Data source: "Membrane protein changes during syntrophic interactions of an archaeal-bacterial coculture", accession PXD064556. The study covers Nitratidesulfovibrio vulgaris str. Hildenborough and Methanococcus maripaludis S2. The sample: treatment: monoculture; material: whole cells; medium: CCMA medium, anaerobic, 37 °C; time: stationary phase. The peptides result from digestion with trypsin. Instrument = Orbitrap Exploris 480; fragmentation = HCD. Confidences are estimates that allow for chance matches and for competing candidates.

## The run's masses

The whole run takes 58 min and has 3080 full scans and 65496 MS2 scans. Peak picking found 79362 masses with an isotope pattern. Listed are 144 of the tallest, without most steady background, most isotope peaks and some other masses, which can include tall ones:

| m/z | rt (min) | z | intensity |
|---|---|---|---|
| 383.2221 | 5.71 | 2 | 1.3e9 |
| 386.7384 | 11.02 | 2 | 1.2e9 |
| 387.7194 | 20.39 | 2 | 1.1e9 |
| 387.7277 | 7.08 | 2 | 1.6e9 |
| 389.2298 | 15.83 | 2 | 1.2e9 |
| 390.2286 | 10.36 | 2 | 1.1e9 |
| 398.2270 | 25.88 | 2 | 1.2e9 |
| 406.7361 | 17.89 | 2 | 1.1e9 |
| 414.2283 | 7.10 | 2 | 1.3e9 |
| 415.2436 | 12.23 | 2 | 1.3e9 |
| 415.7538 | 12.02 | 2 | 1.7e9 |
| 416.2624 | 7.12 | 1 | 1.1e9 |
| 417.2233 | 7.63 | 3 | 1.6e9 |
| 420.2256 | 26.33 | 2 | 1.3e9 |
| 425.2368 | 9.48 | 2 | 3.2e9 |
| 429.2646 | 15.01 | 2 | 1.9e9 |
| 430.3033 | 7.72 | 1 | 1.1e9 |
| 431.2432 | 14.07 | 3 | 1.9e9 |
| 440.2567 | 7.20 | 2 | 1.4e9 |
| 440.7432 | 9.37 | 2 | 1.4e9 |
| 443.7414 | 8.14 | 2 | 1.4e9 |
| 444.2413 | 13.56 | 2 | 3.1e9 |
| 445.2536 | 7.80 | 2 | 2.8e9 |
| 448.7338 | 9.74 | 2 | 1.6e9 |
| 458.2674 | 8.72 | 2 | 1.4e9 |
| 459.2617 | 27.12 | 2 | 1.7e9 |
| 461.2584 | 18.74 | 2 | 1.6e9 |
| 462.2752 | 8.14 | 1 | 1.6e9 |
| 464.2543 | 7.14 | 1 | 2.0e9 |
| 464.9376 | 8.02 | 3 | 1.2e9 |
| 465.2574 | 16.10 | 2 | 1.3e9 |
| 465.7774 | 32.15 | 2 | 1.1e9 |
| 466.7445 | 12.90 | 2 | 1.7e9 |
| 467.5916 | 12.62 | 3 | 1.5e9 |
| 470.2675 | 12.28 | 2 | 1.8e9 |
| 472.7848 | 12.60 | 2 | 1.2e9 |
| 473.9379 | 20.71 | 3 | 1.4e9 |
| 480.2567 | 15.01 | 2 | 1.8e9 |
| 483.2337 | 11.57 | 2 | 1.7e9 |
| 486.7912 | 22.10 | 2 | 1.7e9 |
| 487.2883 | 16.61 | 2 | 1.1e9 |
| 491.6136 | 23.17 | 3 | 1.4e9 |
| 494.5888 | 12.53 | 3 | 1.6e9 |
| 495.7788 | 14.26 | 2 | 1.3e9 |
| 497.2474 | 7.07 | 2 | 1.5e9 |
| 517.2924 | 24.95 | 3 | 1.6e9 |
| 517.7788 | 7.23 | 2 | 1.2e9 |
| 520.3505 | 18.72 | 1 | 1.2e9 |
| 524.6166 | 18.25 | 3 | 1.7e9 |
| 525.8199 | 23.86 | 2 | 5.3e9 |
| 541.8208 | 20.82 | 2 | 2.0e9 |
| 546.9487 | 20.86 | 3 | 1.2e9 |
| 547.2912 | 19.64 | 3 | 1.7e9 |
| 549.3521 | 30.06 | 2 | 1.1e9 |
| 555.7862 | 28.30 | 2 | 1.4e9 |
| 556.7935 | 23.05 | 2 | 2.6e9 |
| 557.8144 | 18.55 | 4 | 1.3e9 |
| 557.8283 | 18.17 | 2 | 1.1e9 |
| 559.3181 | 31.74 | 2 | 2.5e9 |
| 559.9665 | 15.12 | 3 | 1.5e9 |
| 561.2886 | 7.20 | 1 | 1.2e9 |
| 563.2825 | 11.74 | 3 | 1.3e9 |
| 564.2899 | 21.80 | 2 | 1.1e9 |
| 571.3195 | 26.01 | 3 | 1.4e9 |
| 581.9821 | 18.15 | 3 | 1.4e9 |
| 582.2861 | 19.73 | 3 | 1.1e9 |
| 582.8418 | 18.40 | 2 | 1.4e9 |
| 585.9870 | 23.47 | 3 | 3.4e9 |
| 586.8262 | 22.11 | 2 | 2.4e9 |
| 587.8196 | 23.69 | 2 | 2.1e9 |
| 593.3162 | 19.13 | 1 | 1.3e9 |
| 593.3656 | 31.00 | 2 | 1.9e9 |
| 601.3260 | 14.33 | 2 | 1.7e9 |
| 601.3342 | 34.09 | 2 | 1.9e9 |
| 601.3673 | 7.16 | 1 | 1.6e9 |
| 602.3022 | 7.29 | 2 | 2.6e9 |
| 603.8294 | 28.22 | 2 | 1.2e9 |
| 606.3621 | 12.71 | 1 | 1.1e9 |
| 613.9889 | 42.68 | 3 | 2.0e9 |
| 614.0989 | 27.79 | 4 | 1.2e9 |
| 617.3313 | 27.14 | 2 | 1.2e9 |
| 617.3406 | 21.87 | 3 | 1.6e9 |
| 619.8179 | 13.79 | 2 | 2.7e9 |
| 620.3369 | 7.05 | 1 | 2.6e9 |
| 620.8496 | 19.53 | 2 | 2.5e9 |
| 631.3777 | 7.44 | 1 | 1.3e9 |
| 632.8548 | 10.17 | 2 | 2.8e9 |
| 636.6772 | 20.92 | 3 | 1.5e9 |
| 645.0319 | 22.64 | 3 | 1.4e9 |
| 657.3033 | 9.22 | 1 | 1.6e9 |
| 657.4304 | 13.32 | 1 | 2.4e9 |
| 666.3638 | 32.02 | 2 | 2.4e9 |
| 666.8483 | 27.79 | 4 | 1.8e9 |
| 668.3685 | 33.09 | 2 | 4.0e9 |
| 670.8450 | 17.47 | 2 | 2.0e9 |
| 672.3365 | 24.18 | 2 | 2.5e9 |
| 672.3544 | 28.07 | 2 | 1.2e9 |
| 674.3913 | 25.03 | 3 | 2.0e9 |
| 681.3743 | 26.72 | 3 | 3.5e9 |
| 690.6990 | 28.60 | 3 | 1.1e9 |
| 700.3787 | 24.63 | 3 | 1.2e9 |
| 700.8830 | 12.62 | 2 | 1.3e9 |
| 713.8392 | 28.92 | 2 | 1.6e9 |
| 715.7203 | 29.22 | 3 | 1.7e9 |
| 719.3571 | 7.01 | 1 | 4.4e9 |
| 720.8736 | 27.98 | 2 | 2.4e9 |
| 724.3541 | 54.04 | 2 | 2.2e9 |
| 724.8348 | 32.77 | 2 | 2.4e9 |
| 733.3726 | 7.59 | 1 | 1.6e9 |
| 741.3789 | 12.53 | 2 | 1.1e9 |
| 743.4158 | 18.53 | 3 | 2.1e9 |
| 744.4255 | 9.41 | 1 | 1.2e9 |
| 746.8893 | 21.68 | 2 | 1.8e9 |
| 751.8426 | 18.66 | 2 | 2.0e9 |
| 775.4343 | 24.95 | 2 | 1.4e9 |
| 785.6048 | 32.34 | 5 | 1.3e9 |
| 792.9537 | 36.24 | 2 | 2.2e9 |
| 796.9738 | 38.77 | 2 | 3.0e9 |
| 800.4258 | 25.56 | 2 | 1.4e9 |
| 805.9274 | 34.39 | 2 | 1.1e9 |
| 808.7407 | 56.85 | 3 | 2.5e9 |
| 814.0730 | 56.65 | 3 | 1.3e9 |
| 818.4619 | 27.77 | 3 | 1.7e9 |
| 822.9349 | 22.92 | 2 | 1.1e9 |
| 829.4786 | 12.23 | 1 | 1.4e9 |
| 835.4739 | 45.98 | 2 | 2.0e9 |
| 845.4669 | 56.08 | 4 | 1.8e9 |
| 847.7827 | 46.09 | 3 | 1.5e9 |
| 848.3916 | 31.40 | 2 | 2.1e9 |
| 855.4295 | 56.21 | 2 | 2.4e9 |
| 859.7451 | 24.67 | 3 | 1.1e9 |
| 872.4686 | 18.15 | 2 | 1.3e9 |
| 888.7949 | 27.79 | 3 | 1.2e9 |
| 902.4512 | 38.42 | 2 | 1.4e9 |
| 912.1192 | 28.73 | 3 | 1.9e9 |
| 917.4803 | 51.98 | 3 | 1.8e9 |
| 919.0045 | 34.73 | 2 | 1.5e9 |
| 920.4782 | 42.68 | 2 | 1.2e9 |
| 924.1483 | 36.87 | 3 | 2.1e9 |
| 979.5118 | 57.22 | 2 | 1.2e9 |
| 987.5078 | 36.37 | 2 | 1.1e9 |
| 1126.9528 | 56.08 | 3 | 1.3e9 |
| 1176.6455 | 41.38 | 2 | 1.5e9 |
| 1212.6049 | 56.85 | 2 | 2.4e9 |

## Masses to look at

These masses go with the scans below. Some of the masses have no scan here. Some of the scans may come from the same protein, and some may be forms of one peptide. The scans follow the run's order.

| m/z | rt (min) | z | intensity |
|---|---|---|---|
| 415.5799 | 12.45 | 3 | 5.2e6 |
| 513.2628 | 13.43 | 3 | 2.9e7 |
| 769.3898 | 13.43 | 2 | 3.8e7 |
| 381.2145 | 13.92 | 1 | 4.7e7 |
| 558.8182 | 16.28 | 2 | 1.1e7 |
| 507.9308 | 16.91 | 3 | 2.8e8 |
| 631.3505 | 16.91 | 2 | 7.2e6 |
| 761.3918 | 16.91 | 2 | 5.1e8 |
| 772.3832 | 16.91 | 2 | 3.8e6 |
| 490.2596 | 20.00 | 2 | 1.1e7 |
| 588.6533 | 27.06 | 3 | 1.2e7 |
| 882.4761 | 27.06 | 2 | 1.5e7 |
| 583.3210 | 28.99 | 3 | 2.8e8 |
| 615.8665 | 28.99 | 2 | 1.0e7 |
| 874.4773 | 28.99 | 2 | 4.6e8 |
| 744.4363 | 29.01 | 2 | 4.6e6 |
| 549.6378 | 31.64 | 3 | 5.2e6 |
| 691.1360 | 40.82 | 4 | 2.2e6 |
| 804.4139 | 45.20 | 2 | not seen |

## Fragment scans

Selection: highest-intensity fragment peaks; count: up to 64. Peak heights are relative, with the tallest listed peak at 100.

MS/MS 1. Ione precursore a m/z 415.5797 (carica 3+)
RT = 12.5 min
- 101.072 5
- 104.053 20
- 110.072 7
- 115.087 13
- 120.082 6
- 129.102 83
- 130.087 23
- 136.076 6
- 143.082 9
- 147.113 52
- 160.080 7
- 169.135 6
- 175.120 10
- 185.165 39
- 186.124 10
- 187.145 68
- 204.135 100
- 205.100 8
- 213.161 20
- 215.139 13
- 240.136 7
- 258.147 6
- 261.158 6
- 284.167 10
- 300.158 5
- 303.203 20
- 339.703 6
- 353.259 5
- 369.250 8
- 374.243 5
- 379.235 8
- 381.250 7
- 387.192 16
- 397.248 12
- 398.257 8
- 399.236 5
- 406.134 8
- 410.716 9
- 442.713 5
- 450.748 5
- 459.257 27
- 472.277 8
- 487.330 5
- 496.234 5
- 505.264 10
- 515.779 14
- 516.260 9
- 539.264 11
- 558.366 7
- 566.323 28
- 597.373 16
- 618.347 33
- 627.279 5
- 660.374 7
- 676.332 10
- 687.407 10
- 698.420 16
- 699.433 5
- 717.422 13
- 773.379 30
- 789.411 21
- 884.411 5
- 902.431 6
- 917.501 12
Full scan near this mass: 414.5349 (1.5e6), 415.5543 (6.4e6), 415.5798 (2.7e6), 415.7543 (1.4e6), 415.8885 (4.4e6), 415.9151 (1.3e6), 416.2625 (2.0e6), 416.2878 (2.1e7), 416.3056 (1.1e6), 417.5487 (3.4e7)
Candidate: LTIKEDEIRK
Confidence: very likely
Next best: nothing close
Protein: TfuA-like core domain-containing protein (MMP1103, Q6LY88)
Fragment annotation:
129.102,y1-H2O
187.145,a2
147.113,y1
566.323,y9(2+)
459.257,y7(2+)
130.087,y1-NH3
789.411,y6
215.139,b2
917.501,y7
472.277,TIKE internal
660.374,y5
399.236,EIR internal
450.748,y7-NH3(2+)

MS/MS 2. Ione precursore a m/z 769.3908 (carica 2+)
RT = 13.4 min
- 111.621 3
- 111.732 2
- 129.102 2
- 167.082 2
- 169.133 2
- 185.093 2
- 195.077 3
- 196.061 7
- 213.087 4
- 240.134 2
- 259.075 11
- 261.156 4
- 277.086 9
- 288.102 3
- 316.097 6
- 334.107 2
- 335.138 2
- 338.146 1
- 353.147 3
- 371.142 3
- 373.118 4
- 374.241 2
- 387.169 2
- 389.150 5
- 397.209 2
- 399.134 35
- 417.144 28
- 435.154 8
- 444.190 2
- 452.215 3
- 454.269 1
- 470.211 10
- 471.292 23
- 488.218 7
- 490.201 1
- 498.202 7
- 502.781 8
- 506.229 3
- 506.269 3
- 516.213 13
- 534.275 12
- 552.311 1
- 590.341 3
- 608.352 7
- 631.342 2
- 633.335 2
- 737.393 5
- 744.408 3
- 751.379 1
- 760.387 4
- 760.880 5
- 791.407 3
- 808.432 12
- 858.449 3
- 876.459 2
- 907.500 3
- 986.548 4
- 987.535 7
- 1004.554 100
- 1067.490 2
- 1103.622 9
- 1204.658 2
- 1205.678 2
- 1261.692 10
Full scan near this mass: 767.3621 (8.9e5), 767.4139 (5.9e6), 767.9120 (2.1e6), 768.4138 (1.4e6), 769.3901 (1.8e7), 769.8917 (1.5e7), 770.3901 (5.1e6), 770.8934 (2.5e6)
Candidate: EM[+15.9949]GTVPVAEHPLNK
Confidence: near certain
Next best: nothing close
Protein: Tetrahydromethanopterin S-methyltransferase subunit H (mtrH, Q6LWY7)
Fragment annotation:
1004.554,y9
417.144,b4-H2O
471.292,y4
516.213,b5-H2O
808.432,y7
259.075,b2-H2O
1261.692,y12
1103.622,y10
277.086,b2
502.781,y9(2+)
435.154,b4
608.352,y5
987.535,y9-NH3
316.097,b3-H2O
760.880,precursor-NH3(2+)
737.393,y6
760.387,precursor-H2O(2+)
261.156,y2
213.087,b2-CH4SO
986.548,y9-H2O
907.500,y8
791.407,y7-NH3
334.107,b3
397.209,PVAE internal
374.241,y3
129.102,y1-H2O
1067.490,b10
552.311,y10(2+)
454.269,y4-NH3
338.146,AEH internal

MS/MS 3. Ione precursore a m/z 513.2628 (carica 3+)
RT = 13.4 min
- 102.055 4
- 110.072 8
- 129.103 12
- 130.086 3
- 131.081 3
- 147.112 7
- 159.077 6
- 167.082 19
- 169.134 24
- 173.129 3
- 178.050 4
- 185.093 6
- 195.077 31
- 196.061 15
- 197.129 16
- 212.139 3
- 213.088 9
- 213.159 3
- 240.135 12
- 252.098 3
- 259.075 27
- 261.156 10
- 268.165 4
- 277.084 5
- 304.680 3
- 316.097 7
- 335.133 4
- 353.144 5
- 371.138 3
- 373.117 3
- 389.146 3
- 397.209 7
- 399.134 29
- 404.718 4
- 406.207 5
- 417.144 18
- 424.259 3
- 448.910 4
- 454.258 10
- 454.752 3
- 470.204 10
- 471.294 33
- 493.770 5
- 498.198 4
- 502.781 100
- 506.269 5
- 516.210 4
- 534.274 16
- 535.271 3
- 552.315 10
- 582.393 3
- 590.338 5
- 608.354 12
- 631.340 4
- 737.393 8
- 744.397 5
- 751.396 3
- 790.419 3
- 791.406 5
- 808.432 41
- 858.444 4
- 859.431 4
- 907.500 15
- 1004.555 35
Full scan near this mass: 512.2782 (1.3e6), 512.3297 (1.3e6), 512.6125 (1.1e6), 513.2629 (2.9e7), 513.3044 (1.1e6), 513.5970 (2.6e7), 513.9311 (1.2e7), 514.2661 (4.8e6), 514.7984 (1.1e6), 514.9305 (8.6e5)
The same neutral mass as scan 2, at another charge and at about the same time. Recurring here: scan 2's y4, y5, y6, y7, y8, y9, y9(2+) and y10(2+).
Candidate: EM[+15.9949]GTVPVAEHPLNK
Confidence: near certain
Next best: nothing close
Protein: Tetrahydromethanopterin S-methyltransferase subunit H (mtrH, Q6LWY7)
Fragment annotation:
502.781,y9(2+)
808.432,y7
1004.555,y9
471.294,y4
259.075,b2-H2O
169.134,VP-CO internal
417.144,b4-H2O
197.129,VP internal
907.500,y8
129.103,y1-H2O
608.354,y5
261.156,y2
552.315,y10(2+)
454.258,y8(2+)
213.088,b2-CH4SO
110.072,Imm-H
737.393,y6
316.097,b3-H2O
397.209,PVAE internal
147.112,y1
159.077,GT internal
791.406,y7-NH3
493.770,y9-H2O(2+)
277.084,b2
268.165,PVA internal
404.718,y7(2+)
102.055,a1
516.210,b5-H2O
304.680,y5(2+)
790.419,y7-H2O
131.081,y2(2+)
130.086,y1-NH3

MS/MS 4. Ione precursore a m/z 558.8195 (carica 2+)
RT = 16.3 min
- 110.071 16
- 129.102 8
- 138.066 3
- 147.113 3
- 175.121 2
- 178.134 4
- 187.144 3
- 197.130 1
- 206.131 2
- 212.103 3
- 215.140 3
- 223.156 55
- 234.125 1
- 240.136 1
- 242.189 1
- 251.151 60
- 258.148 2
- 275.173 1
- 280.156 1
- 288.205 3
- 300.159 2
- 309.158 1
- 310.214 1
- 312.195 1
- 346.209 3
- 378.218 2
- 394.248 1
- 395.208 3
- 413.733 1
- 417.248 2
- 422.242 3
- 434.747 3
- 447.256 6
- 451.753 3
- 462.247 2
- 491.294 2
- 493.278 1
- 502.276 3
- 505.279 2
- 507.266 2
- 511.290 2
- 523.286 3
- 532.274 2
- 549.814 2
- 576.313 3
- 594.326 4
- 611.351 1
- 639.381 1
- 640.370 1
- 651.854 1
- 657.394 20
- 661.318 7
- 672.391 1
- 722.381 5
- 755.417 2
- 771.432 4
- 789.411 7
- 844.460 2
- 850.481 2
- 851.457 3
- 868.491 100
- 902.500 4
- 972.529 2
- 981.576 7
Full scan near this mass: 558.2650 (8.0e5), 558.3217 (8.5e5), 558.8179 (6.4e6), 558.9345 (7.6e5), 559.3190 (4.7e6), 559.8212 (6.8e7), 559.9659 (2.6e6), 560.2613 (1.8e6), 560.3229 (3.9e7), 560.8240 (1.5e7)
Against scan 1, the neutral mass is about 128.09 Da lighter. The peaks in common include scan 1's b2. Moved by the same mass, divided by the ion's charge: scan 1's y5 to 532.274 (y4 here), y6 to 661.318 (y5 here), y7 to 789.411 (y6 here), y7(2+) to 395.208 (y6(2+) here), y9(2+) to 502.276 (y8(2+) here).
Candidate: LTIKEDEIR
Confidence: very likely
Next best: nothing close
Protein: TfuA-like core domain-containing protein (MMP1103, Q6LY88)
Fragment annotation:
789.411,y6
661.318,y5
902.500,y7
395.208,y6(2+)
187.144,a2
502.276,y8(2+)
215.140,b2
288.205,y2
451.753,y7(2+)
549.814,precursor-H2O(2+)
532.274,y4
417.248,y3
175.121,y1
197.130,b2-H2O
493.278,y8-H2O(2+)
310.214,b3-H2O

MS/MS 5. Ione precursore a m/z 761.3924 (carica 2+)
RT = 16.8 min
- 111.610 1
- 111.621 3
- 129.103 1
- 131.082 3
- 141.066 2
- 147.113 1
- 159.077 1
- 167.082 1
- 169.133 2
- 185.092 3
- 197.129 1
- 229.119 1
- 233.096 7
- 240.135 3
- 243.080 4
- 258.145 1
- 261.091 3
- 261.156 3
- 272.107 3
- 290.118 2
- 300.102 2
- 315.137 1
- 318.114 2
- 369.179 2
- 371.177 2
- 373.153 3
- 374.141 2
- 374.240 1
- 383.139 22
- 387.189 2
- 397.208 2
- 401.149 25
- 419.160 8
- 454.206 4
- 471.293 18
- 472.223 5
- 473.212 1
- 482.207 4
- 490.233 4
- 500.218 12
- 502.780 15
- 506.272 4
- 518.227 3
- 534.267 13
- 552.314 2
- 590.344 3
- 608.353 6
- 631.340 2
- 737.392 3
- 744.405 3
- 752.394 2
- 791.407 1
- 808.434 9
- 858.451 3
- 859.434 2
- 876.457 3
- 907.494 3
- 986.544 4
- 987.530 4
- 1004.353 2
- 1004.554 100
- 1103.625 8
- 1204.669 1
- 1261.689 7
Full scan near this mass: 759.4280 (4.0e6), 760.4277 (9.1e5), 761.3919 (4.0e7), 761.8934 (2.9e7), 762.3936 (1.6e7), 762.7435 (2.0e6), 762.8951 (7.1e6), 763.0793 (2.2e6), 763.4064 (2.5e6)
Against scan 3, this peptide measures about 16.00 Da lighter. The peaks in common include scan 3's y4, y5, y6, y7, y8, y9, y9(2+) and y10(2+). Moved by the same mass: scan 3's b2 to 261.091.
Candidate: EMGTVPVAEHPLNK
Confidence: near certain
Next best: nothing close
Protein: Tetrahydromethanopterin S-methyltransferase subunit H (mtrH, Q6LWY7)
Fragment annotation:
1004.554,y9
401.149,b4-H2O
471.293,y4
502.780,y9(2+)
534.267,PVAEH internal
500.218,b5-H2O
808.434,y7
419.160,b4
1103.625,y10
1261.689,y12
233.096,a2
608.353,y5
987.530,y9-NH3
490.233,a5
243.080,b2-H2O
986.544,y9-H2O
261.091,b2
907.494,y8
131.082,GT-CO internal
518.227,b5
737.392,y6
240.135,GTV-H2O internal
261.156,y2
752.394,precursor-H2O(2+)
552.314,y10(2+)
318.114,b3
300.102,b3-H2O
397.208,PVAE internal
169.133,VP-CO internal
141.066,GT-H2O internal
290.118,a3
791.407,y7-NH3
159.077,GT internal
1204.669,y11
147.113,y1
129.103,y1-H2O
197.129,VP internal
374.240,y3
258.145,GTV internal

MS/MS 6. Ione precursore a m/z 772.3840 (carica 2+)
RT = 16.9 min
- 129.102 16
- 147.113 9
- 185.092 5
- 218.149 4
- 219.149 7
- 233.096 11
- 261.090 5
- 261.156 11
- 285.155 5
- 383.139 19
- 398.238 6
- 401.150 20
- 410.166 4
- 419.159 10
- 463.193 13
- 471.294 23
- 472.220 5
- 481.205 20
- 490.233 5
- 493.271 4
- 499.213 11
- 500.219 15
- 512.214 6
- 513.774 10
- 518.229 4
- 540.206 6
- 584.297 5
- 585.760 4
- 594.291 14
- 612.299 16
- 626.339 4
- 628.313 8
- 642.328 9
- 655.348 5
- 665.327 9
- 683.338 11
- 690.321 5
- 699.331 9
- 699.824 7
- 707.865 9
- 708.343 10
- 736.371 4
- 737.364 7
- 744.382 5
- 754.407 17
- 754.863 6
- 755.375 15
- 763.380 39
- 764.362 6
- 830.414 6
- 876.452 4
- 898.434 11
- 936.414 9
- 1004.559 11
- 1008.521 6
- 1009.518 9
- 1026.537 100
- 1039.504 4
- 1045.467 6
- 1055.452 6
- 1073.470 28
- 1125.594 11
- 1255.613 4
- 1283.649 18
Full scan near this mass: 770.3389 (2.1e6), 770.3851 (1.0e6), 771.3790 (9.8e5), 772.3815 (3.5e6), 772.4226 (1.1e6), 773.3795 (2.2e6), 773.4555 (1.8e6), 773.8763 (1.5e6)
Against scan 5, the neutral mass is about 21.98 Da heavier. Shared peaks include that scan's b2, b4, b5, y1, y2 and y4. Moved by the same mass, divided by the ion's charge: scan 5's y7 to 830.414, y9 to 1026.537, y9(2+) to 513.774, y10 to 1125.594.
Candidate: EMGTVPVAEHPLNK and a sodium ion in place of a proton (+21.982 Da), position not fixed by the fragments
Confidence: very likely
Next best: nothing close
Protein: Tetrahydromethanopterin S-methyltransferase subunit H (mtrH, Q6LWY7)
Fragment annotation:
1026.537,y9
763.380,precursor-H2O(2+)
1073.470,b10
471.294,y4
401.150,b4-H2O
129.102,y1-H2O
500.219,b5-H2O
261.156,y2
233.096,a2
1125.594,y10
419.159,b4
513.774,y9(2+)
1009.518,y9-NH3
699.331,b13(2+)
936.414,b9
147.113,y1
707.865,y13(2+)
830.414,y7
1008.521,y9-H2O
1055.452,b10-H2O
490.233,a5
261.090,b2
690.321,b13-H2O(2+)
585.760,b11(2+)
518.229,b5

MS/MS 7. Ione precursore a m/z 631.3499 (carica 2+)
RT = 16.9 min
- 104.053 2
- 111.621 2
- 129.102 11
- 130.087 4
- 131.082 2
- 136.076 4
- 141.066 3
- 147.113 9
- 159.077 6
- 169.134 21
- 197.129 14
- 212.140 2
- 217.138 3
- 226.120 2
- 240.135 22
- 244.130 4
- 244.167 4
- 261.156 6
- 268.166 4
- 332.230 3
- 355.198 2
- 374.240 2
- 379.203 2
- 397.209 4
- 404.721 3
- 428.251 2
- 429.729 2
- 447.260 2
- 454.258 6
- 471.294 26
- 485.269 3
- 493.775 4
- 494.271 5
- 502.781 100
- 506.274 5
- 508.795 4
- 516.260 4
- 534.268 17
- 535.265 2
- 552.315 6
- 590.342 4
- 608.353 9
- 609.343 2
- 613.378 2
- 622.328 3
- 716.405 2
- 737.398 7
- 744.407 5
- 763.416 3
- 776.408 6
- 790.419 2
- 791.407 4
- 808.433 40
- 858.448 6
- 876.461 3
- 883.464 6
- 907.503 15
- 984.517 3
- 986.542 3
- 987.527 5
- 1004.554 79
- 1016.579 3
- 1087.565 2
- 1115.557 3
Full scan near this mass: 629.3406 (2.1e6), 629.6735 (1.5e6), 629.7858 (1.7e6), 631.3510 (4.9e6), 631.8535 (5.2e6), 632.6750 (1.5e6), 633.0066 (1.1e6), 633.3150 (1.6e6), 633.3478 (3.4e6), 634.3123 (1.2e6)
Relative to scan 5, this peptide measures about 260.08 Da lighter. The two peak together, so the shorter may have broken off the longer in the ion source. Recurring here: that scan's y4, y5, y6, y7, y8, y9, y9(2+) and y10(2+). Moved by the same mass: that scan's b4 to 159.077 (b2 here).
Candidate: GTVPVAEHPLNK
Confidence: near certain
Next best: nothing close
Protein: Tetrahydromethanopterin S-methyltransferase subunit H (mtrH, Q6LWY7)
Fragment annotation:
502.781,y9(2+)
1004.554,y9
808.433,y7
471.294,y4
240.135,b3-H2O
169.134,VP-CO internal
534.268,PVAEH internal
907.503,y8
197.129,VP internal
129.102,y1-H2O
608.353,y5
147.113,y1
737.398,y6
261.156,y2
159.077,b2
552.315,y10(2+)
987.527,y9-NH3
494.271,y9-NH3(2+)
244.130,y2-NH3
791.407,b8
397.209,PVAE internal
130.087,y1-NH3
268.166,PVA internal
493.775,y9-H2O(2+)
986.542,y9-H2O
763.416,a8
141.066,b2-H2O
404.721,y7(2+)
131.082,a2
355.198,b4
374.240,y3
790.419,y7-H2O

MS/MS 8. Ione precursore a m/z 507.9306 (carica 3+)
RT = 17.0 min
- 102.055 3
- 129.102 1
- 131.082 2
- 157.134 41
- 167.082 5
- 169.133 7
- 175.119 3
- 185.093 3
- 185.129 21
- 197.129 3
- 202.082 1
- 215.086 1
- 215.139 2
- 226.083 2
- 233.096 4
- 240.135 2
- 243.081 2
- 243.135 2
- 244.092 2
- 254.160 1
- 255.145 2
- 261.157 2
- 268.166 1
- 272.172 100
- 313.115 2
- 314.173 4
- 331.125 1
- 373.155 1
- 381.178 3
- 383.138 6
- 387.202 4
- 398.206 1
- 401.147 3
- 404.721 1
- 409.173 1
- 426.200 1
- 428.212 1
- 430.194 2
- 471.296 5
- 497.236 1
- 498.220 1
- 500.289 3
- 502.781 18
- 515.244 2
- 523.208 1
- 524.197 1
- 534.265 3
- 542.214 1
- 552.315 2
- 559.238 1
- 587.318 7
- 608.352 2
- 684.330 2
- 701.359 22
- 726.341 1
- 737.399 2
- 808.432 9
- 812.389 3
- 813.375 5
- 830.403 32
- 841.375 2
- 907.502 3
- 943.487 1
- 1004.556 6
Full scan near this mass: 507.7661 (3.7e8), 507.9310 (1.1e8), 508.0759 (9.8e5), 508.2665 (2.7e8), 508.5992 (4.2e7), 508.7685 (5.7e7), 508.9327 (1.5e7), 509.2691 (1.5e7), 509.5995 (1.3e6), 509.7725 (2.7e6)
The same neutral mass as scan 5, in a different charge state and at about the same time. Recurring here: that scan's y4, y5, y6, y7, y8, y9, y9(2+) and y10(2+).
Candidate: EMGTVPVAEHPLNK
Confidence: near certain
Next best: nothing close
Protein: Tetrahydromethanopterin S-methyltransferase subunit H (mtrH, Q6LWY7)
Fragment annotation:
502.781,y9(2+)
808.432,y7
1004.556,y9
471.296,y4
233.096,a2
102.055,a1
401.147,b4-H2O
907.502,y8
608.352,y5
131.082,y2(2+)
737.399,y6
243.081,b2-H2O
552.315,y10(2+)
261.157,y2
404.721,y7(2+)
129.102,y1-H2O
Probable co-eluting peptide: ALENSLDPR (2+, m/z 507.77): y1 175.119, b2 185.129, y2 272.172, b3 314.173, y3 387.202, b4 428.212, b5 515.244, y5 587.318, y6 701.359, y7 830.403, y8 943.487

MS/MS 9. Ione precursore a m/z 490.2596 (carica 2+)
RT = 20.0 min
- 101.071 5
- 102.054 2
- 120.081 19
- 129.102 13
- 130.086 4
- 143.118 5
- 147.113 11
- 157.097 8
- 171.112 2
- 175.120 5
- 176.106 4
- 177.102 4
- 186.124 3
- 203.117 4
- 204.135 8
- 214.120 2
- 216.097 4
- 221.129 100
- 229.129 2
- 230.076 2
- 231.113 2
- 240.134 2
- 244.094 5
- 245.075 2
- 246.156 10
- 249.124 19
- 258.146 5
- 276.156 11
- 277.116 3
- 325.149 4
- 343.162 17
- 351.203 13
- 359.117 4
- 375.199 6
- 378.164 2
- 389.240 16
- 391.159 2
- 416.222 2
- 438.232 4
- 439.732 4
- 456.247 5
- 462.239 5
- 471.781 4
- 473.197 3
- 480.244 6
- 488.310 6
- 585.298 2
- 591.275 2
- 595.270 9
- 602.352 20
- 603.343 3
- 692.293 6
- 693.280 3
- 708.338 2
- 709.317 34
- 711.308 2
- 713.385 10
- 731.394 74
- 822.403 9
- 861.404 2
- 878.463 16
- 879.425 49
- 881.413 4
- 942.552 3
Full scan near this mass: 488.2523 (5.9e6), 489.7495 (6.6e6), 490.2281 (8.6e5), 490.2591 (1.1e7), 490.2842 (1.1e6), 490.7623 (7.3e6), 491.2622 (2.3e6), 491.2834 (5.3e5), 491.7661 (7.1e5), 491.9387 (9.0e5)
Candidate: TFENVIEK
Confidence: near certain
Next best: nothing close
Protein: TfuA-like core domain-containing protein (MMP1103, Q6LY88)
Fragment annotation:
221.129,a2
731.394,y6
602.352,y5
249.124,b2
120.081,Imm-F
343.162,ENV internal
878.463,y7
389.240,y3
129.102,y1-H2O
276.156,y2
147.113,y1
713.385,y6-H2O
488.310,y4
244.094,EN internal
258.146,y2-H2O
456.247,ENVI internal
439.732,y7(2+)
130.086,y1-NH3
216.097,EN-CO internal
325.149,ENV-H2O internal
186.124,NV-CO internal
277.116,FE internal
231.113,b2-H2O
391.159,FEN internal
591.275,b5
378.164,b3
102.054,Imm-E
214.120,NV internal

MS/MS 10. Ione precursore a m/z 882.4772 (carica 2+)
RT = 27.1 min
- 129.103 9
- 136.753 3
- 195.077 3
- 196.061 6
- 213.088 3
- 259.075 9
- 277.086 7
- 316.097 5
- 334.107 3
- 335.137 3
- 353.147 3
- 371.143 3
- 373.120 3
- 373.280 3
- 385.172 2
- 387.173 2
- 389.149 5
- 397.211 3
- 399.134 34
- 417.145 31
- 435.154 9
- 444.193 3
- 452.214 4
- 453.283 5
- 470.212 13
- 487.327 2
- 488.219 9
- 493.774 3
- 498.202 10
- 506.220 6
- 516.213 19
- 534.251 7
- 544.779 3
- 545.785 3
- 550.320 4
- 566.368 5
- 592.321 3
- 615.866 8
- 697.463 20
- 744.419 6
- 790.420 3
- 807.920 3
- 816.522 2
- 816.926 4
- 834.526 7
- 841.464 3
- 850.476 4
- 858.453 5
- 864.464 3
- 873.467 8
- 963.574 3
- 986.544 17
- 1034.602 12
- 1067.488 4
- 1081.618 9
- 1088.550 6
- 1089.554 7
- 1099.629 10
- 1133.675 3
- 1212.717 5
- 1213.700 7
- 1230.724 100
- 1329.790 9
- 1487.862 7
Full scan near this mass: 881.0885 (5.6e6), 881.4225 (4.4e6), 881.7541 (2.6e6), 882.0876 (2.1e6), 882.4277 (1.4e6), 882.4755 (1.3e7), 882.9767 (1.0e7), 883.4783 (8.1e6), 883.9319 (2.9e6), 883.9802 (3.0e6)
Against scan 2, this peptide measures about 226.17 Da heavier. The peaks in common include that scan's b2, b3, b4 and b10. Moved by the same mass: scan 2's y2 to 487.327 (y4 here), y4 to 697.463 (y6 here), y5 to 834.526 (y7 here), y6 to 963.574 (y8 here), y7 to 1034.602 (y9 here).
Candidate: EM[+15.9949]GTVPVAEHPLNKLI
Confidence: near certain
Next best: nothing close
Protein: Tetrahydromethanopterin S-methyltransferase subunit H (mtrH, Q6LWY7)
Fragment annotation:
1230.724,y11
417.145,b4-H2O
697.463,y6
516.213,b5-H2O
1034.602,y9
435.154,b4
259.075,b2-H2O
1329.790,y12
873.467,precursor-H2O(2+)
615.866,y11(2+)
1213.700,y11-NH3
277.086,b2
534.251,b10(2+)
1487.862,y14
834.526,y7
453.283,PLNK internal
316.097,b3-H2O
566.368,PLNKL internal
1212.717,y11-H2O
850.476,precursor-CH4SO(2+)
1067.488,b10
816.926,b15(2+)
1133.675,y10
963.574,y8
213.088,b2-CH4SO
373.280,y3
807.920,b15-H2O(2+)
334.107,b3
397.211,PVAE internal
487.327,y4

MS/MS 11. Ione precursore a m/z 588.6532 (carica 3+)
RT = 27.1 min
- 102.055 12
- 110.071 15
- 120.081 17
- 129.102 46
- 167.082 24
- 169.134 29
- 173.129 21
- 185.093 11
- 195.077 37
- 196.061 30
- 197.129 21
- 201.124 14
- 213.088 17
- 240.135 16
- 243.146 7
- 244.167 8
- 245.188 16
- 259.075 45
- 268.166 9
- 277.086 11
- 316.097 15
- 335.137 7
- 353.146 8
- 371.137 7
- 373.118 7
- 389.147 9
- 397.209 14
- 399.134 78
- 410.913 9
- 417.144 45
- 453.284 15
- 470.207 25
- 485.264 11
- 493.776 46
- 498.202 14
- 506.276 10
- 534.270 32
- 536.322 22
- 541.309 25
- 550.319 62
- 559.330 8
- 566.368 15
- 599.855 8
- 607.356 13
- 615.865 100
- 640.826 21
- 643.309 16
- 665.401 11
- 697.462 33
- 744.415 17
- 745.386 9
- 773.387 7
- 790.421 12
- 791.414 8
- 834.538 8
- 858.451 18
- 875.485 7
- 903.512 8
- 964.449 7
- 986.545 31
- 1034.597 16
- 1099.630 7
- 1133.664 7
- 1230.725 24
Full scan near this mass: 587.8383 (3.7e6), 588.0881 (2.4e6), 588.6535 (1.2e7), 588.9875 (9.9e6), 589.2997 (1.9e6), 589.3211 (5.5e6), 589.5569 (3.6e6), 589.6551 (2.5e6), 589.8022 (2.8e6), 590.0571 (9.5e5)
The same neutral mass as scan 10, in a different charge state and at about the same time. The peaks in common include scan 10's b2, y6, y9, y10, y11 and y11(2+).
Candidate: EM[+15.9949]GTVPVAEHPLNKLI
Confidence: near certain
Next best: nothing close
Protein: Tetrahydromethanopterin S-methyltransferase subunit H (mtrH, Q6LWY7)
Fragment annotation:
615.865,y11(2+)
259.075,b2-H2O
417.144,b4-H2O
697.462,y6
534.270,PVAEH internal
1230.725,y11
213.088,b2-CH4SO
1034.597,y9
245.188,y2
110.071,Imm-H
453.284,PLNK internal
566.368,PLNKL internal
316.097,b3-H2O
397.209,PVAE internal
607.356,y11-NH3(2+)
102.055,a1
665.401,y12(2+)
277.086,b2
268.166,PVA internal
244.167,y4(2+)
1133.664,y10

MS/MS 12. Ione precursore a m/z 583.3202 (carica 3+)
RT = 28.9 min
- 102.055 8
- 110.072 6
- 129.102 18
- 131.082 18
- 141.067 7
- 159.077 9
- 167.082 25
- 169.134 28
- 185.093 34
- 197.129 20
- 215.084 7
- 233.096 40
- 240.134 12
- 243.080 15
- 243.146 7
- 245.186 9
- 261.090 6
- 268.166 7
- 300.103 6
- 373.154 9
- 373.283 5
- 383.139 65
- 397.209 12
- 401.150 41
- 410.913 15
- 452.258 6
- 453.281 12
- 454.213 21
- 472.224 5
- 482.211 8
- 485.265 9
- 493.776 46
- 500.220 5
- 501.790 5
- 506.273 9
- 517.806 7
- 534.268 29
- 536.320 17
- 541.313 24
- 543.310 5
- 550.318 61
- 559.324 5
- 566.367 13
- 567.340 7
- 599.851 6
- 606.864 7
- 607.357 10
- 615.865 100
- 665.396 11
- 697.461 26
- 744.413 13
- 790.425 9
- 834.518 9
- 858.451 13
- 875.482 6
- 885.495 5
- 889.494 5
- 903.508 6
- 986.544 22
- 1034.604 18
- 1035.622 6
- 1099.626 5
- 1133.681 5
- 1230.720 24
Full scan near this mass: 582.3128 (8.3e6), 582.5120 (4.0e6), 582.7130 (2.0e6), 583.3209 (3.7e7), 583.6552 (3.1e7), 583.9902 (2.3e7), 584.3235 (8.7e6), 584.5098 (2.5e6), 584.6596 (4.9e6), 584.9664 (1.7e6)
Compared with scan 11, this peptide measures about 16.00 Da lighter. The peaks in common include scan 11's y2, y6, y9, y10, y11, y11(2+) and y12(2+). Moved by the same mass: scan 11's b2 to 261.090.
Candidate: EMGTVPVAEHPLNKLI
Confidence: near certain
Next best: nothing close
Protein: Tetrahydromethanopterin S-methyltransferase subunit H (mtrH, Q6LWY7)
Fragment annotation:
615.865,y11(2+)
401.150,b4-H2O
233.096,a2
534.268,PVAEH internal
697.461,y6
1230.720,y11
1034.604,y9
243.080,b2-H2O
566.367,PLNKL internal
397.209,PVAE internal
453.281,PLNK internal
665.396,y12(2+)
607.357,y11-NH3(2+)
834.518,y7
245.186,y2
102.055,a1
606.864,y11-H2O(2+)
268.166,PVA internal
567.340,y10(2+)
517.806,y9(2+)
110.072,Imm-H
300.103,b3-H2O
261.090,b2
373.283,y3
500.220,b5-H2O
1133.681,y10

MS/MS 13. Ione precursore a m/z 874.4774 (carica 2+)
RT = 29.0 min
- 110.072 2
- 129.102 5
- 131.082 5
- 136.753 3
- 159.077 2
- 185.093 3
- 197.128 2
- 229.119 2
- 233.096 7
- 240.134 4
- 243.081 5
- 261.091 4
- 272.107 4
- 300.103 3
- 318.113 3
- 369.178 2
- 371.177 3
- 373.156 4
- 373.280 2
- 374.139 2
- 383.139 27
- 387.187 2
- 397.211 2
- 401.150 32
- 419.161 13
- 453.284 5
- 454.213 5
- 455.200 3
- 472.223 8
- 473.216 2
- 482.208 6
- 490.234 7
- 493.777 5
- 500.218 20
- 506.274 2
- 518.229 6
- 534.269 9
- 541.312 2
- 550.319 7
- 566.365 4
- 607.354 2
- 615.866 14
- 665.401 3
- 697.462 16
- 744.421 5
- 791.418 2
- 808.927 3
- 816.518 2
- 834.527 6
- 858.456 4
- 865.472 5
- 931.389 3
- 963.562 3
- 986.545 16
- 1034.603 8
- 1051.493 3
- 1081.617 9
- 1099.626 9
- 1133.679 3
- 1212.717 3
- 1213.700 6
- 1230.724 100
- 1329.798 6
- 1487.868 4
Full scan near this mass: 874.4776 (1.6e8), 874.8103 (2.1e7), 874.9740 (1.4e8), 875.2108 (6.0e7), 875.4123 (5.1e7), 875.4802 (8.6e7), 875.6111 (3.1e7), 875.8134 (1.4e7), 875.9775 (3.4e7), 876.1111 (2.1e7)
The same neutral mass as scan 12, in a different charge state and at about the same time. The peaks in common include that scan's y3, y6, y7, y9, y10, y11, y11(2+) and y12(2+).
Candidate: EMGTVPVAEHPLNKLI
Confidence: near certain
Next best: nothing close
Protein: Tetrahydromethanopterin S-methyltransferase subunit H (mtrH, Q6LWY7)
Fragment annotation:
1230.724,y11
401.150,b4-H2O
500.218,b5-H2O
697.462,y6
615.866,y11(2+)
419.161,b4
534.269,PVAEH internal
1034.603,y9
233.096,a2
490.234,a5
834.527,y7
1329.798,y12
518.229,b5
1213.700,y11-NH3
243.081,b2-H2O
453.284,PLNK internal
131.082,GT-CO internal
865.472,precursor-H2O(2+)
261.091,b2
566.365,PLNKL internal
1487.868,y14
1212.717,y11-H2O
1051.493,b10
1133.679,y10
665.401,y12(2+)
808.927,b15(2+)
300.103,b3-H2O
963.562,y8
318.113,b3
110.072,Imm-H
373.280,y3
397.211,PVAE internal
197.128,VP internal
159.077,GT internal
607.354,y11-NH3(2+)

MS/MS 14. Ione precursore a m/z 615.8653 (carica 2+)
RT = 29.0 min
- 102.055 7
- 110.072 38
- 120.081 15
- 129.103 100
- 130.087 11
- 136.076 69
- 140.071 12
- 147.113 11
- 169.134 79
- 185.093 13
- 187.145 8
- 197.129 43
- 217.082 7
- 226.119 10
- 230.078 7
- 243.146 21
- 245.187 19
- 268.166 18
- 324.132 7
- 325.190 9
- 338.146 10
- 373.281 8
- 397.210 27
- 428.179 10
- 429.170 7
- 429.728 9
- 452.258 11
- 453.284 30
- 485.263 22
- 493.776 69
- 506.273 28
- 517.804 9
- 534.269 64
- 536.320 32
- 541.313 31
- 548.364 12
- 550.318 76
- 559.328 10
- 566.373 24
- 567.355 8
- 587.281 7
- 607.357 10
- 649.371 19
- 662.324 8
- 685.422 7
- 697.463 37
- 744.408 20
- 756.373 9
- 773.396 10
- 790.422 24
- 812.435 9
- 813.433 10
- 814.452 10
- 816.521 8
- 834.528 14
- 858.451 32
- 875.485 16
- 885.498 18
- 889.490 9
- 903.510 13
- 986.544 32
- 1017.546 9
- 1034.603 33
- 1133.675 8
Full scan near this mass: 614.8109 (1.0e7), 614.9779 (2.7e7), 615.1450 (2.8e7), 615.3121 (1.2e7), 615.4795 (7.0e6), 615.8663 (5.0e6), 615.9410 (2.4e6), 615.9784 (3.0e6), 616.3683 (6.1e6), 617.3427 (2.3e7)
Compared with scan 12, the neutral mass is about 517.22 Da lighter. The two peak together, so the shorter may have broken off the longer in the ion source. Shared peaks include scan 12's y2, y3, y6, y7, y9, y9(2+) and y10.
Candidate: PVAEHPLNKLI
Confidence: near certain
Next best: nothing close
Protein: Tetrahydromethanopterin S-methyltransferase subunit H (mtrH, Q6LWY7)
Fragment annotation:
169.134,a2
550.318,b10(2+)
493.776,b9(2+)
534.269,b5
197.129,b2
110.072,Imm-H
697.463,y6
1034.603,y9
858.451,b8
986.544,b9
541.313,b10-H2O(2+)
453.284,PLNK internal
506.273,a5
397.210,b4
485.263,b9-NH3(2+)
243.146,NK internal
744.408,b7
245.187,y2
268.166,b3
834.528,y7
338.146,AEH internal
607.357,precursor-NH3(2+)
429.728,b8(2+)
517.804,y9(2+)
325.190,PLN internal
1133.675,y10
373.281,y3
102.055,Imm-E

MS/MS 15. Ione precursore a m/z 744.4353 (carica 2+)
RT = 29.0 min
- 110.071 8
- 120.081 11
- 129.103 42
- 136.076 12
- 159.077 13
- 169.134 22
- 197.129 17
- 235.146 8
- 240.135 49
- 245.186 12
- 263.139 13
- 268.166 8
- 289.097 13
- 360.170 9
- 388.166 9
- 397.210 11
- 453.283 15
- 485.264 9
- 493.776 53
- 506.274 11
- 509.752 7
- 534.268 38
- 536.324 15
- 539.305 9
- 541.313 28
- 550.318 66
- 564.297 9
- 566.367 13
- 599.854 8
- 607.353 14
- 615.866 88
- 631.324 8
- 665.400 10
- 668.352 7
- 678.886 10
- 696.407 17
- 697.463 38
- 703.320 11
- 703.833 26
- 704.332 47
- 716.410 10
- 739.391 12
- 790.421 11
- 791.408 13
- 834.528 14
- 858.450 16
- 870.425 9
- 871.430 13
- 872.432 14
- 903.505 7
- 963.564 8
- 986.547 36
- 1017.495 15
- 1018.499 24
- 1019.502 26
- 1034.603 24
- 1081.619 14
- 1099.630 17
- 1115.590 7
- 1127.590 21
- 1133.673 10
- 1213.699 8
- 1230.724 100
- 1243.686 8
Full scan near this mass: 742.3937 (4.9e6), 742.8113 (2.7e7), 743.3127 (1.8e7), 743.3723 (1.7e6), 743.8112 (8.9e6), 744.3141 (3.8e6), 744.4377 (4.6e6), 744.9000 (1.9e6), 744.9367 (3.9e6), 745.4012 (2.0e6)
Compared with scan 7, the neutral mass is about 226.17 Da heavier. Recurring here: that scan's b2 and b8. Shifted by that mass: scan 7's y4 to 697.463 (y6 here), y5 to 834.528 (y7 here), y6 to 963.564 (y8 here), y7 to 1034.603 (y9 here), y8 to 1133.673 (y10 here).
Candidate: GTVPVAEHPLNKLI
Confidence: near certain
Next best: nothing close
Protein: Tetrahydromethanopterin S-methyltransferase subunit H (mtrH, Q6LWY7)
Fragment annotation:
1230.724,y11
615.866,y11(2+)
240.135,b3-H2O
534.268,PVAEH internal
697.463,y6
1034.603,y9
453.283,PLNK internal
607.353,y11-NH3(2+)
834.528,y7
566.367,PLNKL internal
159.077,b2
791.408,b8
245.186,y2
397.210,PVAE internal
665.400,y12(2+)
678.886,b13(2+)
1133.673,y10
110.071,Imm-H
963.564,y8
1213.699,y11-NH3
268.166,PVA internal
631.324,PVAEHP internal
1243.686,b12
1115.590,b11

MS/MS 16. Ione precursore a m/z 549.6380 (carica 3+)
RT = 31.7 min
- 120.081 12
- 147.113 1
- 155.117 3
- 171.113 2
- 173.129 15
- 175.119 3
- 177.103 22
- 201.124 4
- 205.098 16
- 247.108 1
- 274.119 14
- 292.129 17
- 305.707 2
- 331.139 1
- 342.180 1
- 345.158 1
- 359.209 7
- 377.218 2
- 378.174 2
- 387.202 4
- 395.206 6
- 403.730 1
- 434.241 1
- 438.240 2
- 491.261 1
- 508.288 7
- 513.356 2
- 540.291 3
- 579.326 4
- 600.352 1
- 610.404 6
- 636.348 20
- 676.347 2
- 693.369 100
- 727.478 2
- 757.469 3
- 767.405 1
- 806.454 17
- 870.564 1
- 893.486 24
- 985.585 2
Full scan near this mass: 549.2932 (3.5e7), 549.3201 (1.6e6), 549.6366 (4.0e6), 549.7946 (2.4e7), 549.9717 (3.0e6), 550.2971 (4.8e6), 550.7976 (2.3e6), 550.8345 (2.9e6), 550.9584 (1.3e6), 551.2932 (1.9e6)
Candidate: LGNYDVDIFPPIKR
Confidence: very likely
Next best: nothing close
Protein: TfuA-like core domain-containing protein (MMP1103, Q6LY88)
Fragment annotation:
120.081,Imm-F
610.404,y5
757.469,y6
175.119,y1
305.707,y5(2+)
985.585,y8
513.356,y4
171.113,b2
600.352,y10(2+)
870.564,y7
767.405,y13(2+)
Probable co-eluting peptide: GFSIGGALGYR (2+, m/z 549.29): b2 205.098, b3 292.129, y3 395.206, y4 508.288, y5 579.326, y6 636.348, y7 693.369, y8 806.454, y9 893.486

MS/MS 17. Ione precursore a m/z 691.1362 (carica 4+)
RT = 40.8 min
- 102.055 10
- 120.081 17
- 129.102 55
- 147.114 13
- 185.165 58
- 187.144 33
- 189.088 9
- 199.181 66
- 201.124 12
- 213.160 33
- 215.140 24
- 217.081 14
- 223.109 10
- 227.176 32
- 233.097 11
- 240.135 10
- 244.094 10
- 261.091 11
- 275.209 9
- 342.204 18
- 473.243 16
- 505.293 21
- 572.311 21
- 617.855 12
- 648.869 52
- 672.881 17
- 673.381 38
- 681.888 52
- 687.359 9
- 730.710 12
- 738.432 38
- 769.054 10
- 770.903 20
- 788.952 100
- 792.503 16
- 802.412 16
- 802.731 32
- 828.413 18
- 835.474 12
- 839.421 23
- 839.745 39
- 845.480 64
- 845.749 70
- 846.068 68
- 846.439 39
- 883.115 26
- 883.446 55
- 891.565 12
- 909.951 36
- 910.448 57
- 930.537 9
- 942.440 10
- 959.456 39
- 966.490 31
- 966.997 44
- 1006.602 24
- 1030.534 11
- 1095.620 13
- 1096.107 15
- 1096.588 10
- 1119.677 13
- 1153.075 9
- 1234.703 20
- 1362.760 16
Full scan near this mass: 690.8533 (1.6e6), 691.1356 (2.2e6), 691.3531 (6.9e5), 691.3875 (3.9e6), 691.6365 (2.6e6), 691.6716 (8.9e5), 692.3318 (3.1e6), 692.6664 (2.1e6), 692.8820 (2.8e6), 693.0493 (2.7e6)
Candidate: LVEMVSENGLITIQDIDVFKELKK
Confidence: near certain
Next best: nothing close
Protein: Uncharacterized protein (MMP1278, Q6LXS0)
Fragment annotation:
788.952,y13(2+)
845.480,y14(2+)
185.165,a2
129.102,y1-H2O
681.888,y11(2+)
959.456,b9
738.432,y12(2+)
673.381,y11-NH3(2+)
213.160,b2
1006.602,y8
572.311,b5
1234.703,y10
342.204,b3
120.081,Imm-F
672.881,y11-H2O(2+)
792.503,y6
1362.760,y11
473.243,b4
1095.620,y19(2+)
1119.677,y9
147.114,y1
891.565,y7
617.855,y10(2+)
942.440,b9-NH3
102.055,Imm-E
275.209,y2
930.537,y16(2+)

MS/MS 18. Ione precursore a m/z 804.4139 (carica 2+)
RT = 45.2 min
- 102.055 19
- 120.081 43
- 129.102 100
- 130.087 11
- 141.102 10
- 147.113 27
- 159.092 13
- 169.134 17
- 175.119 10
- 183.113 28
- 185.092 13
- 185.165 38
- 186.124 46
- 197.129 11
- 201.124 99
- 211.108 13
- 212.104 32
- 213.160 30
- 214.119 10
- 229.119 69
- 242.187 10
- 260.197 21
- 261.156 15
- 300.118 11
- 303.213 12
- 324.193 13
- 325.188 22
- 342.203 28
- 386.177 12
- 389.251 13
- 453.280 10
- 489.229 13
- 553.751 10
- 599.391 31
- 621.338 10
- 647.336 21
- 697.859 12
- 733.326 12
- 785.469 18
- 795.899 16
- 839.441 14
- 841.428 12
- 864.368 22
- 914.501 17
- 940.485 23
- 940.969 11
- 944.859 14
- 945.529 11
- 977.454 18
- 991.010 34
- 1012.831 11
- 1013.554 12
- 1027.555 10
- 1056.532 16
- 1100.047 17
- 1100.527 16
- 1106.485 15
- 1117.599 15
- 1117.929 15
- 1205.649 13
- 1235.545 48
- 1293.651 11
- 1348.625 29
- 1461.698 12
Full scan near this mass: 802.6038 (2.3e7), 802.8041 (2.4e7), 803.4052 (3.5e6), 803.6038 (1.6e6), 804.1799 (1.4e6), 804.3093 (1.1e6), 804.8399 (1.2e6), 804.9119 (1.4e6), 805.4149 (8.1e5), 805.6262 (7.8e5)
Candidate: RNDAFEMLEEIIK
Confidence: near certain
Next best: nothing close
Protein: TfuA-like core domain-containing protein (MMP1103, Q6LY88)
Fragment annotation:
129.102,y1-H2O
1235.545,b10
120.081,Imm-F
1348.625,b11
147.113,y1
864.368,b7
260.197,y2
102.055,Imm-E
977.454,b8
795.899,precursor-NH3(2+)
1106.485,b9
489.229,b8(2+)
733.326,b6
386.177,b3
1461.698,b12
130.087,y1-NH3
553.751,b9(2+)
242.187,y2-H2O

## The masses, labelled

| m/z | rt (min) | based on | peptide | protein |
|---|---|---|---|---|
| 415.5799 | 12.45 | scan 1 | LTIKEDEIRK | TfuA-like core domain-containing protein (Q6LY88) |
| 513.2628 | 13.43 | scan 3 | EM[+15.9949]GTVPVAEHPLNK | mtrH |
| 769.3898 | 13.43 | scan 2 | EM[+15.9949]GTVPVAEHPLNK | mtrH |
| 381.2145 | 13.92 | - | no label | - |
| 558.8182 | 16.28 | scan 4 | LTIKEDEIR | TfuA-like core domain-containing protein (Q6LY88) |
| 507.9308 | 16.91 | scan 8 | EMGTVPVAEHPLNK | mtrH |
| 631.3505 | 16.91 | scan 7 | GTVPVAEHPLNK | mtrH |
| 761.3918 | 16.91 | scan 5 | EMGTVPVAEHPLNK | mtrH |
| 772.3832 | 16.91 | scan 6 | EMGTVPVAEHPLNK and a sodium ion in place of a proton (+21.982 Da), position not fixed by the fragments | mtrH |
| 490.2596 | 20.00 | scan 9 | TFENVIEK | TfuA-like core domain-containing protein (Q6LY88) |
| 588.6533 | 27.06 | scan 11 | EM[+15.9949]GTVPVAEHPLNKLI | mtrH |
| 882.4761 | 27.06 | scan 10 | EM[+15.9949]GTVPVAEHPLNKLI | mtrH |
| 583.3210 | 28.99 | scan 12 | EMGTVPVAEHPLNKLI | mtrH |
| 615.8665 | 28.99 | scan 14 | PVAEHPLNKLI | mtrH |
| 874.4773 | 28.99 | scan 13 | EMGTVPVAEHPLNKLI | mtrH |
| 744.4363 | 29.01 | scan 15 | GTVPVAEHPLNKLI | mtrH |
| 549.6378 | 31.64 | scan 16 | LGNYDVDIFPPIKR | TfuA-like core domain-containing protein (Q6LY88) |
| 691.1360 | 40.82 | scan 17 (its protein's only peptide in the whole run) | LVEMVSENGLITIQDIDVFKELKK | Uncharacterized protein (Q6LXS0) (rests on one peptide) |
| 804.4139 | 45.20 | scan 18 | RNDAFEMLEEIIK | TfuA-like core domain-containing protein (Q6LY88) |

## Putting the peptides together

- Scans 1, 4, 9, 16 and 18: 5 peptides of TfuA-like core domain-containing protein (MMP1103, Q6LY88). These scans cover residues 9-18, 20-33, 167-174 and 197-209 of its 214 residues.
- Scans 2, 3, 5, 6, 7, 8, 10, 11, 12, 13, 14 and 15: 5 peptides of Tetrahydromethanopterin S-methyltransferase subunit H (mtrH, Q6LWY7). These scans cover residues 304-319 of its 319 residues.